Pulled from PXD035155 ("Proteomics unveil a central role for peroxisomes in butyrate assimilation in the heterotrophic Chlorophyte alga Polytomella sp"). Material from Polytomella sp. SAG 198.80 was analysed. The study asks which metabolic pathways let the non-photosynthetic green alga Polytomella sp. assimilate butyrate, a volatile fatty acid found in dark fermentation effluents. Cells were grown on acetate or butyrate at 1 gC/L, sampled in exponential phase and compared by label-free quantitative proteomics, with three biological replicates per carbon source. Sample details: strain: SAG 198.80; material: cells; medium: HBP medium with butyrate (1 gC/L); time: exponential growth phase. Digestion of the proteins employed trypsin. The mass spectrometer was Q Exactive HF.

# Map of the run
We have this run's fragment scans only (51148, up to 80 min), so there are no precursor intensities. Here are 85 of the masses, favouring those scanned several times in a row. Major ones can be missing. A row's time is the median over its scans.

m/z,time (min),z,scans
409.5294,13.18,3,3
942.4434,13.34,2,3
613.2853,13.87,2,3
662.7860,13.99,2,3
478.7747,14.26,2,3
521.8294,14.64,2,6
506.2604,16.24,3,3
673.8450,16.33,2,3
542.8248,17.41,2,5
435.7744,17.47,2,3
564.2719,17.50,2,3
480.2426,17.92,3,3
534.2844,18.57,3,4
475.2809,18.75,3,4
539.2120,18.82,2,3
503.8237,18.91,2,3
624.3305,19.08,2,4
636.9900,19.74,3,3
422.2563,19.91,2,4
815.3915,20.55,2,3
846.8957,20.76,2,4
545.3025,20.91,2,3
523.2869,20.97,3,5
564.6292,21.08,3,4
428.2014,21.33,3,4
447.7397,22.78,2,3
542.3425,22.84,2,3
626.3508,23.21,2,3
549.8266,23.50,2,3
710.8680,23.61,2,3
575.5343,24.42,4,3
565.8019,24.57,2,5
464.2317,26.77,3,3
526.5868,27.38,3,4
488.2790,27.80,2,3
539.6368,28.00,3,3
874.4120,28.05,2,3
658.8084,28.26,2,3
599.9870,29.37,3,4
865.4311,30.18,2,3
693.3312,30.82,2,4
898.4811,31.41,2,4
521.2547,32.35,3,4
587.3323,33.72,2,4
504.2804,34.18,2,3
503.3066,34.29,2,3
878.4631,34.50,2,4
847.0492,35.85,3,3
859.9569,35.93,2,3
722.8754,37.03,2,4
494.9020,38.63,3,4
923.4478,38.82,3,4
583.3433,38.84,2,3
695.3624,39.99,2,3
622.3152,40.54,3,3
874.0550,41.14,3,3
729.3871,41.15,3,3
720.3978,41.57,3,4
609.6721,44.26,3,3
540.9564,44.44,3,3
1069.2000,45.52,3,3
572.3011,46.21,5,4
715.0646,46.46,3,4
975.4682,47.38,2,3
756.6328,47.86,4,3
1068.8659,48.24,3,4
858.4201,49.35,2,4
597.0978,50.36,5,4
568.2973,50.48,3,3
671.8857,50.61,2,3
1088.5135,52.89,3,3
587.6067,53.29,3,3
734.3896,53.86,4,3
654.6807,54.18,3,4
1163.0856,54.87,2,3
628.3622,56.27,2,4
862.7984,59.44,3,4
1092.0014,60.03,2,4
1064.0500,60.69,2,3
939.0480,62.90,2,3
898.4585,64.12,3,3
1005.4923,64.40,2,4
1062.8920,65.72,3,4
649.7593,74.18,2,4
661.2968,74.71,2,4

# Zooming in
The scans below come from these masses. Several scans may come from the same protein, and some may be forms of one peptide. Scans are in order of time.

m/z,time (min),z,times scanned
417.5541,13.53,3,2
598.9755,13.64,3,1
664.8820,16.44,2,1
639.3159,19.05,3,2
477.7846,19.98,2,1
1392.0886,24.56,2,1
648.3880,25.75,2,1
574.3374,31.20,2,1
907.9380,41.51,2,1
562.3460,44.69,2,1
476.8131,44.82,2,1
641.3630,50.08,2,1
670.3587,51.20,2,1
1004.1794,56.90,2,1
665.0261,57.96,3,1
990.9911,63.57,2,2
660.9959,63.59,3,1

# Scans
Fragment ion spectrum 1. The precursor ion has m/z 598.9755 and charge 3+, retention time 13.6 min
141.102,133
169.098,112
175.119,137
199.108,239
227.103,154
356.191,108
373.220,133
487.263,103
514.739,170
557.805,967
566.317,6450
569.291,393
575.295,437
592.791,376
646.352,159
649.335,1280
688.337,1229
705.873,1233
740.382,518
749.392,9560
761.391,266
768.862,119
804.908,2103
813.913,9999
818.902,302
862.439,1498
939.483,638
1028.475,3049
Assignments: y1 175.119 | y3 373.220 | y4 487.263 | y6 688.337 | y10 1028.475 | y10^2 514.739 | y11^2 592.791 | y12^2 649.335 | y13^2 705.873 | y14^2 749.392 | y15^2 813.913 | y16^2 862.439 | y16^3 575.295 | b2 169.098 | y3-17 356.191 | y14-18^2 740.382 | y15-18^2 804.908 | a2 141.102 | int PT 199.108 | int PE 227.103
Putative peptide: APESLLRPGADSNNPTR 99%
Protein: coproporphyrinogen oxidase (A6XGX0, Polytomella parva)

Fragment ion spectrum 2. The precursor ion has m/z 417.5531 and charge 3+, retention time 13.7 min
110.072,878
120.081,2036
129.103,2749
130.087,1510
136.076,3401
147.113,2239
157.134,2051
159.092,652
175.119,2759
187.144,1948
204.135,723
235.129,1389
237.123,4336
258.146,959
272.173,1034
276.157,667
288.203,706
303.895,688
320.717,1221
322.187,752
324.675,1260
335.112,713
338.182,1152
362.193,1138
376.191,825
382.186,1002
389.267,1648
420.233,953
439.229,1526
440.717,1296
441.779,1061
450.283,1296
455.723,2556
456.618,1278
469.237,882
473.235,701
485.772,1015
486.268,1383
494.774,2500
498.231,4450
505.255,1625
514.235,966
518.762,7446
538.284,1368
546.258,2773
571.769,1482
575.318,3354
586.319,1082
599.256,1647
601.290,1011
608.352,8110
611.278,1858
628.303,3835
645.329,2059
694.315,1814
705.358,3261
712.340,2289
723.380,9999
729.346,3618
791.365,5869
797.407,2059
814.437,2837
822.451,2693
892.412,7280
Assignments: y1 175.119 | y2 322.187 | y3 450.283 | y5 608.352 | y6 723.380 | y6^2 362.193 | y7 822.451 | y8^2 469.237 | a2 157.134 | imm(F) 120.081
Putative peptide: AIEDVDGTKFR 95%
Protein: coproporphyrinogen oxidase (A6XGX0, Polytomella parva)

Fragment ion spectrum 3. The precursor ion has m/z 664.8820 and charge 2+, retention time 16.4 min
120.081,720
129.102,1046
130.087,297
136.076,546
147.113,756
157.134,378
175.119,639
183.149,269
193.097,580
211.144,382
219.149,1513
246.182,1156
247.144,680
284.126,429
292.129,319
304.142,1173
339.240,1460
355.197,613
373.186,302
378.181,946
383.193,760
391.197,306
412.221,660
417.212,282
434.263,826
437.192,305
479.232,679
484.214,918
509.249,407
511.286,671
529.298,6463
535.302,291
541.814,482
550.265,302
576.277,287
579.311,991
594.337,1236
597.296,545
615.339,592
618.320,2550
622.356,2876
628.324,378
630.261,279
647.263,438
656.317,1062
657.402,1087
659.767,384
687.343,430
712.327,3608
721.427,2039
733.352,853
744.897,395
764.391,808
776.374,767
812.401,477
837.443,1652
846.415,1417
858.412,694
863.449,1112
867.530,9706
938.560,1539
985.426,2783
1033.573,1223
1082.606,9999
Assignments: y1 147.113 | y2 246.182 | y5 529.298 | y8 867.530 | y8^2 434.263 | y9 938.560 | y11^2 541.814 | b2 247.144 | b4 391.197 | y1-18 129.102 | y1-17 130.087 | y5-18 511.286 | b4-18 373.186 | a2 219.149 | int PL-28 183.149 | int PL 211.144 | int PAD 284.126 | int FGS 292.129 | int PLK 339.240 | int PADV 383.193 | int KPAD 412.221 | int PLKPAD 622.356 | imm(F) 120.081
Putative peptide: VFGSAPLKPADVK 99%
Protein: Uncharacterized protein (PPAR00522_LOCUS2474, A0A7S0YAP9, Polytomella parva)

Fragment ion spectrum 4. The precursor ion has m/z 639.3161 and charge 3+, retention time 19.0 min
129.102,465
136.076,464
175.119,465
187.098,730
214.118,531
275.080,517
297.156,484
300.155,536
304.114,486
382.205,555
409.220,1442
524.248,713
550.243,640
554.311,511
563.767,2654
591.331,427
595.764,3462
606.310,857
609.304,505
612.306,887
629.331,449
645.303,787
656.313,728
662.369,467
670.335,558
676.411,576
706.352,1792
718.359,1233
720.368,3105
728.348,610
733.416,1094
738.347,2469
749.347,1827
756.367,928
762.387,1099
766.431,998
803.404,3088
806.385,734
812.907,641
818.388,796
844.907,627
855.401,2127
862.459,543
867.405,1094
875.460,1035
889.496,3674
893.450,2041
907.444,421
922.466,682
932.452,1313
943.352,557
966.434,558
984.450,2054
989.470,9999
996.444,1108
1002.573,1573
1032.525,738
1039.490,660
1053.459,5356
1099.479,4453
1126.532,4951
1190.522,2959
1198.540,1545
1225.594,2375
Assignments: y1 175.119 | y3 409.220 | y4 524.248 | y6 720.368 | y7 867.405 | y8 996.444 | y9 1053.459 | y10 1190.522 | y10^2 595.764 | y11^2 645.303 | y13^2 738.347 | y15^2 844.907 | y7-64 803.404 | y8-64 932.452 | y9-64 989.470 | y10-64 1126.532 | y10-64^2 563.767 | y11-64 1225.594 | y13-64^2 706.352 | y15-64^2 812.907 | b11-17 1032.525 | imm(Y) 136.076
Putative peptide: AGVNVSVVHGEM(+15.99)PVDAYR 99%
Protein: coproporphyrinogen oxidase (A6XGX0, Polytomella parva)

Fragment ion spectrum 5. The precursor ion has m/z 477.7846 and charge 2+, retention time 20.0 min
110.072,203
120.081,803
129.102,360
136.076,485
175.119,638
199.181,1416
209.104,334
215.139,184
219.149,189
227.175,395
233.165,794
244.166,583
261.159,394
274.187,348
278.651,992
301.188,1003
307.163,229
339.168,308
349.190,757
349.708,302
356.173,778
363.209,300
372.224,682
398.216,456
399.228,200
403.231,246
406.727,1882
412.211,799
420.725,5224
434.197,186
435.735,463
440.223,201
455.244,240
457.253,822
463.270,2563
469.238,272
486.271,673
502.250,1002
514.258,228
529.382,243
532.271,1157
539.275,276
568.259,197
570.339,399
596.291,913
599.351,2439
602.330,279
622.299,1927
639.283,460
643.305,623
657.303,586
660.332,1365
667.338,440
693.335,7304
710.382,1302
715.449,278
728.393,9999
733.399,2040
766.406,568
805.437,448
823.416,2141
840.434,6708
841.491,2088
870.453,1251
Assignments: y2 244.166 | y3 301.188 | y4 372.224 | y5 486.271 | y6 599.351 | y7 728.393 | b2 227.175 | y1-18 129.102 | y5-17 469.238 | y7-18 710.382 | a2 199.181
Putative peptide: LLELNAGPK 99%
Protein: Coatomer alpha subunit C-terminal domain-containing protein (PPAR00522_LOCUS9745, A0A7S0UZ70, Polytomella parva)

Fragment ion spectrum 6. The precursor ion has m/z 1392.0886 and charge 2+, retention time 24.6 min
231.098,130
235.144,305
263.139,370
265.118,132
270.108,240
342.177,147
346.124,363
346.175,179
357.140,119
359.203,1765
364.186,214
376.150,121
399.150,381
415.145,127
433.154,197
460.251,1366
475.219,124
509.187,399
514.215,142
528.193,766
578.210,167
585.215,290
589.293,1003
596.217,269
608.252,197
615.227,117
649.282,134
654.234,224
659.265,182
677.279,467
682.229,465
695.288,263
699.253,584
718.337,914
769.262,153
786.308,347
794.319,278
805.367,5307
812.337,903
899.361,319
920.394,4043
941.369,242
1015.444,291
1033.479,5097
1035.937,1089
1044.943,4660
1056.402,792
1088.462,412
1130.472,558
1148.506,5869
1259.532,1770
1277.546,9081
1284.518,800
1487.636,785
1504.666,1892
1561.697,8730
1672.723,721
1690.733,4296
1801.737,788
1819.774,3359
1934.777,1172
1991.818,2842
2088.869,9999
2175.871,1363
Assignments: y3 359.203 | y4 460.251 | y5 589.293 | y6 718.337 | y7 805.367 | y8 920.394 | y9 1033.479 | y10 1148.506 | y11 1277.546 | y13 1504.666 | y14 1561.697 | y15 1690.733 | y16 1819.774 | y18 1991.818 | y19 2088.869 | y19^2 1044.943 | y20^2 1088.462 | b2 263.139 | b3 364.186 | b5 608.252 | b6 695.288 | y3-17 342.177 | y11-18 1259.532 | y13-17 1487.636 | y15-18 1672.723 | y19-18^2 1035.937 | b3-18 346.175 | b4-18 475.219 | b6-18 677.279 | a2 235.144 | int TE 231.098 | int YT 265.118 | int PGD 270.108 | int TED 346.124 | int DSPG 357.140 | int PGDE 399.150 | int TEDS 433.154 | int YTED 509.187 | int PGDEE 528.193 | int PGDEEG 585.215
Putative peptide: VYTEDSPGDEEGNIEDLDSEETPSR 99%
Protein: Starch synthase, chloroplastic/amyloplastic (PPAR00522_LOCUS4721, A0A7S0USV1, Polytomella parva)

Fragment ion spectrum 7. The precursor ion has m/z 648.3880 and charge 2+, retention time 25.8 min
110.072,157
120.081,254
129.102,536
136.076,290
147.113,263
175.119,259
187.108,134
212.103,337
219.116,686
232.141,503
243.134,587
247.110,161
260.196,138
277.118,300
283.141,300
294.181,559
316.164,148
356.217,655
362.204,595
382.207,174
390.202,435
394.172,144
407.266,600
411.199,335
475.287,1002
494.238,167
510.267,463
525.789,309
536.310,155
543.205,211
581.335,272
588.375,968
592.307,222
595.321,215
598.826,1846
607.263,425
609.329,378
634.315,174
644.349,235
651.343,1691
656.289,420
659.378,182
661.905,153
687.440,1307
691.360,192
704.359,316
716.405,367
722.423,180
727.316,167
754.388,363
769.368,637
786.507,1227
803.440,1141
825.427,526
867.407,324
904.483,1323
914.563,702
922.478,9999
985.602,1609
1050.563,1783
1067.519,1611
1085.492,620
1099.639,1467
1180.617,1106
Assignments: y1 147.113 | y4 362.204 | y5 475.287 | y6 588.375 | y7 687.440 | y8 786.507 | y9 914.563 | y10 985.602 | y11 1099.639 | b4 382.207 | b5 510.267 | b6 609.329 | y1-18 129.102 | y2-17 187.108 | b6-17 592.307 | int PNA 283.141 | int PNAQ 411.199
Putative peptide: VPNAQVVILGTGK 99%
Protein: Starch synthase, chloroplastic/amyloplastic (PPAR00522_LOCUS4721, A0A7S0USV1, Polytomella parva)
Probable co-eluting peptide: M(+15.99)VKPAFIFDGR (2+), giving y1 175.119 | y2 232.141 | b2 247.110 | y4 494.238 | y6 754.388 | y7 825.427 | y8 922.478

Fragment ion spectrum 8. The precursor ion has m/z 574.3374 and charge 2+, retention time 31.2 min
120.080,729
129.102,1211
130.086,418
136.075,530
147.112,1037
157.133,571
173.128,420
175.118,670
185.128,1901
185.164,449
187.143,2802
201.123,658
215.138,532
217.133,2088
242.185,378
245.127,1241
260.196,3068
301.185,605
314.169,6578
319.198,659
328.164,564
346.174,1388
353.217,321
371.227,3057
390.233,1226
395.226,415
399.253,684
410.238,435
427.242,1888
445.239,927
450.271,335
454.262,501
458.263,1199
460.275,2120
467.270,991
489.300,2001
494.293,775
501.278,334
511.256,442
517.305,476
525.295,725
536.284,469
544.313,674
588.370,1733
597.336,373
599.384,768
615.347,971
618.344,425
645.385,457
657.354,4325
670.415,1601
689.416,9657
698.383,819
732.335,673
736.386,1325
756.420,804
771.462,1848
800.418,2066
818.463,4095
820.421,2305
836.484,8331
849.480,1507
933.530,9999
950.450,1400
Assignments: y1 147.112 | y3 319.198 | y4 390.233 | y5 489.300 | y6 588.370 | y7 689.416 | y8 836.484 | y9 933.530 | y9^2 467.270 | b2 215.138 | y1-18 129.102 | y1-17 130.086 | y2-17 201.123 | y3-18 301.185 | y9-18^2 458.263 | a2 187.143 | int PF-28 217.133 | int PF 245.127 | int PFT-18 328.164 | int PFT 346.174 | int TVVA 371.227 | int PFTV 445.239 | int PFTVV 544.313 | int PFTVVA 615.347 | imm(F) 120.080
Putative peptide: TIPFTVVATAK 99%
Protein: Coatomer alpha subunit C-terminal domain-containing protein (PPAR00522_LOCUS9745, A0A7S0UZ70, Polytomella parva)

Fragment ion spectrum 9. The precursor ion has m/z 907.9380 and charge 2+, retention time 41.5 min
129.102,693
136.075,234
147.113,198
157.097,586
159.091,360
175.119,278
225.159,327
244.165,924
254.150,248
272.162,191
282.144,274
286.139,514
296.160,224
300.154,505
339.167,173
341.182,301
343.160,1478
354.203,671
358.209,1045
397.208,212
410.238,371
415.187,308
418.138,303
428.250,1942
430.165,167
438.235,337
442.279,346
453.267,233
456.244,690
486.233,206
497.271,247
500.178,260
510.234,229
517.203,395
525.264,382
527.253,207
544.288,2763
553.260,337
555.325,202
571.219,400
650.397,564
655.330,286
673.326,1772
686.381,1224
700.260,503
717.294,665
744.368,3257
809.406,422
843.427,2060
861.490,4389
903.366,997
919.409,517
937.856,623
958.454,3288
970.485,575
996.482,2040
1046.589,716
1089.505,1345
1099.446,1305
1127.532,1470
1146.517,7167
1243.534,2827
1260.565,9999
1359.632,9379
Assignments: y1 147.113 | y2 244.165 | y3 358.209 | y4 544.288 | y5 673.326 | y6 744.368 | y7 843.427 | y8 958.454 | y9 1089.505 | y10 1146.517 | y11 1260.565 | y12 1359.632 | b2 157.097 | b3 286.139 | b4 343.160 | b5 456.244 | y3-17 341.182 | y4-17 527.253 | y11-17 1243.534 | b5-18 438.235 | a2 129.102 | a5 428.250 | int EGI-18 282.144 | int EGI 300.154 | int NGMD 418.138 | int VAEW 486.233 | imm(W) 159.091
Putative peptide: GVEGIVNGMDVAEWNPK 99%
Protein: Starch synthase, chloroplastic/amyloplastic (PPAR00522_LOCUS4721, A0A7S0USV1, Polytomella parva)

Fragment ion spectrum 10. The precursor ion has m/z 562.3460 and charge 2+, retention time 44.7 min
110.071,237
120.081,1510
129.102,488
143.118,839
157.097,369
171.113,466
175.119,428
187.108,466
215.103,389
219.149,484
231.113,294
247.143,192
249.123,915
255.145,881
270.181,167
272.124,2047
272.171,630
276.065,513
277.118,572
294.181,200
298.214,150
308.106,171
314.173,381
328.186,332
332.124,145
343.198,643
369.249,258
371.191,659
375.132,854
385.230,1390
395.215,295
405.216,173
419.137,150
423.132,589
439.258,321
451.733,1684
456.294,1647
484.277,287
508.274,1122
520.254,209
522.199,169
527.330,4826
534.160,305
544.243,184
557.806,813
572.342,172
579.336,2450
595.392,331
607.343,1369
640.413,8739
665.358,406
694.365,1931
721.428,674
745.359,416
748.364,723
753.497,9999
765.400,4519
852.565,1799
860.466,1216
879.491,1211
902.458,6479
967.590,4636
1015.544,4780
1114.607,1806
Assignments: y1 175.119 | y2 272.171 | y4 456.294 | y5 527.330 | y6 640.413 | y7 753.497 | y8 852.565 | y9 967.590 | b2 157.097 | b3 272.124 | b4 371.191 | b5 484.277 | y2-17 255.145 | b8-18 721.428 | a2 129.102 | a4 343.198 | int VD-28 187.108 | int VD 215.103 | int LIA 298.214 | int VDV 314.173 | int DVL 328.186 | int LIAA 369.249
Putative peptide: GVDVLIAALPR 99%
Protein: Starch synthase, chloroplastic/amyloplastic (PPAR00522_LOCUS4721, A0A7S0USV1, Polytomella parva)

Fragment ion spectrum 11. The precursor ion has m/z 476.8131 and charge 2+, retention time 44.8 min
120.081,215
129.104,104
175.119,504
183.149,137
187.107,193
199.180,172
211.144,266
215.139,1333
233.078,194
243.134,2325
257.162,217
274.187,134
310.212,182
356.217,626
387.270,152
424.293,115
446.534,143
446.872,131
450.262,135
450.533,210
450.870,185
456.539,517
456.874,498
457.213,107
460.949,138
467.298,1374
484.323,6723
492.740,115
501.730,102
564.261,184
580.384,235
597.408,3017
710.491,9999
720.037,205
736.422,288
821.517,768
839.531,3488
Assignments: y1 175.119 | y2 274.187 | y3 387.270 | y4 484.323 | y5 597.408 | y6 710.491 | y7 839.531 | b2 243.134 | b3 356.217 | y2-17 257.162 | y4-17 467.298 | y5-17 580.384 | y7-18 821.517 | a2 215.139 | int LP-28 183.149 | int LP 211.144 | int PLV 310.212
Putative peptide: LELLPLVR 99%
Protein: TIP41-like protein (PPAR00522_LOCUS7230, A0A6U0V0Z3, Polytomella parva)

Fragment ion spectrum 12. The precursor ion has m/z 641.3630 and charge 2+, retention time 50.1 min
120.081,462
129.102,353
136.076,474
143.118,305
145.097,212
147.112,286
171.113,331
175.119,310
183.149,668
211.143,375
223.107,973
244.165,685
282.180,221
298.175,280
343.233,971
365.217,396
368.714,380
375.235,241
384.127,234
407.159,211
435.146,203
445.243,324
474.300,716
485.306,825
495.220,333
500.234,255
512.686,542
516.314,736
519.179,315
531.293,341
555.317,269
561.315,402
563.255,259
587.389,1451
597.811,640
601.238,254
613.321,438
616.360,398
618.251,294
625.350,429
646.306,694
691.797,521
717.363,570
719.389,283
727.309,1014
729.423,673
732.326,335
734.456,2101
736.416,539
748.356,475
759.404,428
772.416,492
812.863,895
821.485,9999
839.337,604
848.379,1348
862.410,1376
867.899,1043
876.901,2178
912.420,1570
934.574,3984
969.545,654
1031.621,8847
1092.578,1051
Assignments: y1 175.119 | y3 375.235 | y4 474.300 | y5 587.389 | y6 734.456 | y7 821.485 | y8 934.574 | y9 1031.621 | y9^2 516.314 | a2 223.107 | int PL-28 183.149 | int PL 211.143 | int PLS 298.175 | int PLSF 445.243 | imm(F) 120.081 | imm(Y) 136.076
Putative peptide: SYPLSFIVLSR 99%
Protein: Uncharacterized protein (PPAR00522_LOCUS2750, A0A7S0ULY5, Polytomella parva)

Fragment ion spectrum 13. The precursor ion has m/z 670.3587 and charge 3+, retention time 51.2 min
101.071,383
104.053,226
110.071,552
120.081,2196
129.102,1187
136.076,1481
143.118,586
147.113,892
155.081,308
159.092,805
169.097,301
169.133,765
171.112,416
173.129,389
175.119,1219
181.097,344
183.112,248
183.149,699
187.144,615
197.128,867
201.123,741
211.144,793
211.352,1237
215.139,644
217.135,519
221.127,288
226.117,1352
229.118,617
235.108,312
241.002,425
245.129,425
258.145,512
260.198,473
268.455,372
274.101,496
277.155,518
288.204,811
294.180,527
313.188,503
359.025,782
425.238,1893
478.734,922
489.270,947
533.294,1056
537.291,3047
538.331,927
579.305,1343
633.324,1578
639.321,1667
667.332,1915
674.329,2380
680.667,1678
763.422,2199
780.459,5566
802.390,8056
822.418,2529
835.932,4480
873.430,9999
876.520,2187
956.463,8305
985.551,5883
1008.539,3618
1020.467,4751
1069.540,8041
Assignments: y1 175.119 | y5 674.329 | y7 802.390 | y8 873.430 | y9 1020.467 | y15^2 835.932 | b2 211.144 | b7 763.422 | b8 876.520 | y9-64 956.463 | a2 183.149 | int PVLD 425.238 | imm(Q) 101.071 | imm(M) 104.053 | imm(H) 110.071 | imm(F) 120.081
Putative peptide: LPQPVLDIIM(+15.99)AGAHNTFR 99%
Protein: Uncharacterized protein (PPAR00522_LOCUS2750, A0A7S0ULY5, Polytomella parva)

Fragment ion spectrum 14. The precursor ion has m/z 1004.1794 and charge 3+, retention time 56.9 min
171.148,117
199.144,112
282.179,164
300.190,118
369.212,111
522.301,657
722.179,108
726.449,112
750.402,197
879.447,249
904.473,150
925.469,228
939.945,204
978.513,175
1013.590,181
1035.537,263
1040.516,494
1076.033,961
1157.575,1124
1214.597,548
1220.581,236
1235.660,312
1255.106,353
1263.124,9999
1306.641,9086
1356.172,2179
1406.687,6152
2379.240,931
Assignments: y4 522.301 | y6 750.402 | y7 879.447 | y8 978.513 | y9 1035.537 | y11 1235.660 | y16^2 925.469 | y18^2 1040.516 | y19^2 1076.033 | y20^2 1157.575 | y21^2 1214.597 | y22^2 1263.124 | y23^2 1306.641 | y24^2 1356.172 | y25^2 1406.687 | b2 199.144 | b3 300.190 | b3-18 282.179 | a2 171.148
Putative peptide: VVTVSPNYATEITRDESLGVELDSFLR 99%
Protein: Starch synthase, chloroplastic/amyloplastic (PPAR00522_LOCUS4721, A0A7S0USV1, Polytomella parva)

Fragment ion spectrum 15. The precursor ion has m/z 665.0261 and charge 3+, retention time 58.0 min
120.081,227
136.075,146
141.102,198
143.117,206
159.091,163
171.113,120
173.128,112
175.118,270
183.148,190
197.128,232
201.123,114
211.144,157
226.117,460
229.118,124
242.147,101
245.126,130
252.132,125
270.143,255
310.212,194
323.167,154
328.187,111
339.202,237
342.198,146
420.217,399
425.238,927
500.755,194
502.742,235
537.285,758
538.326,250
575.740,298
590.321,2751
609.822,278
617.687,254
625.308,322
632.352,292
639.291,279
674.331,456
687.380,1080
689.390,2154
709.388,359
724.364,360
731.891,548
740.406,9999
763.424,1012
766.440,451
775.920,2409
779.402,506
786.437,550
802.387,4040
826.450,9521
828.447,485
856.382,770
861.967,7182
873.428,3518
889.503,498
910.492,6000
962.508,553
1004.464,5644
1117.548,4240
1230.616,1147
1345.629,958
Relative to scan 13, this peptide measures about 16.00 Da lighter. Shared peaks include scan 13's b2, b7, y1, y5, y7 and y8. Shifted by that mass: scan 13's y9 to 1004.464.
Assignments: y1 175.118 | y4 537.285 | y5 674.331 | y7 802.387 | y8 873.428 | y9 1004.464 | y9^2 502.742 | y10 1117.548 | y11 1230.616 | y14^2 779.402 | b2 211.144 | b3 339.202 | b7 763.424 | a2 183.148 | int PVL 310.212 | int PQP 323.167 | int VLD 328.187 | int LDI 342.198 | int PVLD 425.238 | imm(F) 120.081
Putative peptide: LPQPVLDIIMAGAHNTFR 99%
Protein: Uncharacterized protein (PPAR00522_LOCUS2750, A0A7S0ULY5, Polytomella parva)

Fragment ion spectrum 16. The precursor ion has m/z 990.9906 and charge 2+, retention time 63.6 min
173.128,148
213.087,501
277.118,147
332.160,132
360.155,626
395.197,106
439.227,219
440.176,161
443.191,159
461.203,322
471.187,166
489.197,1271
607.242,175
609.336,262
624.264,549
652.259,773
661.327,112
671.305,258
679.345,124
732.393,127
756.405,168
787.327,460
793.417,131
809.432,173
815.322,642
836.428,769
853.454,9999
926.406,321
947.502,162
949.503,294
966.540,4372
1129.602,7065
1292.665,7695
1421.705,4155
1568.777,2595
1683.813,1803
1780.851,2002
Assignments: y3 439.227 | y5 609.336 | y6 756.405 | y7 853.454 | y8 966.540 | y9 1129.602 | y10 1292.665 | y11 1421.705 | y12 1568.777 | y13 1683.813 | y14 1780.851 | y7-17 836.428 | y8-17 949.503 | b4-18 395.197 | b6-18 671.305 | a2 173.128 | int PD 213.087 | int FE 277.118 | int PDF 360.155 | int PDFE 489.197 | int PDFEY 652.259 | int PFGLTY 679.345 | int PDFEYY 815.322
Putative peptide: SLPDFEYYLPFGLTYR 99%
Protein: Uncharacterized protein (PPAR00522_LOCUS2474, A0A7S0YAP9, Polytomella parva)

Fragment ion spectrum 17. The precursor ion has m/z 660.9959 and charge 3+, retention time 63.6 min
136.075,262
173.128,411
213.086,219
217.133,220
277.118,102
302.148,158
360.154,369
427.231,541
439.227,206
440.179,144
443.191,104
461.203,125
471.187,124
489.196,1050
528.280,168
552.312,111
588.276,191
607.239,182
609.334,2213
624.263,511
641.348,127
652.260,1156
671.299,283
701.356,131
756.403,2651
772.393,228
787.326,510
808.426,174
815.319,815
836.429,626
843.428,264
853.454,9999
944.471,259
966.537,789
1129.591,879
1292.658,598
Same neutral mass as scan 16, in a different charge state and at about the same time. Shared peaks include scan 16's y3, y5, y6, y7, y8, y9 and y10.
Assignments: y3 439.227 | y4 552.312 | y5 609.334 | y6 756.403 | y7 853.454 | y7^2 427.231 | y8 966.537 | y9 1129.591 | y10 1292.658 | y7-17 836.429 | b6-18 671.299 | a2 173.128 | int PD 213.086 | int FE 277.118 | int PFG 302.148 | int PDF 360.154 | int FEY 440.179 | int PDFE 489.196 | int PDFEY 652.260 | int PDFEYY 815.319 | imm(Y) 136.075
Putative peptide: SLPDFEYYLPFGLTYR 99%
Protein: Uncharacterized protein (PPAR00522_LOCUS2474, A0A7S0YAP9, Polytomella parva)

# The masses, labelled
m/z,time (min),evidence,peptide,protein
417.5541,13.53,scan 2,AIEDVDGTKFR,coproporphyrinogen oxidase (A6XGX0)
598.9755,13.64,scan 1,APESLLRPGADSNNPTR,coproporphyrinogen oxidase (A6XGX0)
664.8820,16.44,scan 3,VFGSAPLKPADVK,Uncharacterized protein (A0A7S0YAP9)
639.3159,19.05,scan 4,AGVNVSVVHGEM(+15.99)PVDAYR,coproporphyrinogen oxidase (A6XGX0)
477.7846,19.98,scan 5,LLELNAGPK,Coatomer alpha subunit C-terminal domain-containing protein (A0A7S0UZ70)
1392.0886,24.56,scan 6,VYTEDSPGDEEGNIEDLDSEETPSR,"Starch synthase, chloroplastic/amyloplastic (A0A7S0USV1)"
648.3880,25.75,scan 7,VPNAQVVILGTGK,"Starch synthase, chloroplastic/amyloplastic (A0A7S0USV1)"
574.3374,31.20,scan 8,TIPFTVVATAK,Coatomer alpha subunit C-terminal domain-containing protein (A0A7S0UZ70)
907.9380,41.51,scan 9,GVEGIVNGMDVAEWNPK,"Starch synthase, chloroplastic/amyloplastic (A0A7S0USV1)"
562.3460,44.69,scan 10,GVDVLIAALPR,"Starch synthase, chloroplastic/amyloplastic (A0A7S0USV1)"
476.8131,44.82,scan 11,LELLPLVR,TIP41-like protein (A0A6U0V0Z3)
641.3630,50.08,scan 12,SYPLSFIVLSR,Uncharacterized protein (A0A7S0ULY5)
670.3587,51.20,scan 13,LPQPVLDIIM(+15.99)AGAHNTFR,Uncharacterized protein (A0A7S0ULY5)
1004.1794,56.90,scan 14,VVTVSPNYATEITRDESLGVELDSFLR,"Starch synthase, chloroplastic/amyloplastic (A0A7S0USV1)"
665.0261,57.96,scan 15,LPQPVLDIIMAGAHNTFR,Uncharacterized protein (A0A7S0ULY5)
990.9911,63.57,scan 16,SLPDFEYYLPFGLTYR,Uncharacterized protein (A0A7S0YAP9)
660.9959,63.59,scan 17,SLPDFEYYLPFGLTYR,Uncharacterized protein (A0A7S0YAP9)

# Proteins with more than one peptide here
- Scans 1, 2 and 4: 3 peptides of coproporphyrinogen oxidase (A6XGX0, Polytomella parva). These scans cover residues 14-30, 47-57 and 83-100 of its 193 residues.
- Scans 3, 16 and 17: 2 peptides of Uncharacterized protein (PPAR00522_LOCUS2474, A0A7S0YAP9, Polytomella parva). These scans cover residues 28-43 and 96-108 of its 121 residues.
- Scans 5 and 8: 2 peptides of Coatomer alpha subunit C-terminal domain-containing protein (PPAR00522_LOCUS9745, A0A7S0UZ70, Polytomella parva). These scans cover residues 111-121 and 204-212 of its 308 residues.
- Scans 6, 7, 9, 10 and 14: 5 peptides of Starch synthase, chloroplastic/amyloplastic (PPAR00522_LOCUS4721, A0A7S0USV1, Polytomella parva). These scans cover residues 306-330, 348-374, 377-393, 444-454 and 459-471 of its 500 residues.
- Scans 12, 13 and 15: 2 peptides of Uncharacterized protein (PPAR00522_LOCUS2750, A0A7S0ULY5, Polytomella parva). These scans cover residues 168-178 and 326-343 of its 360 residues.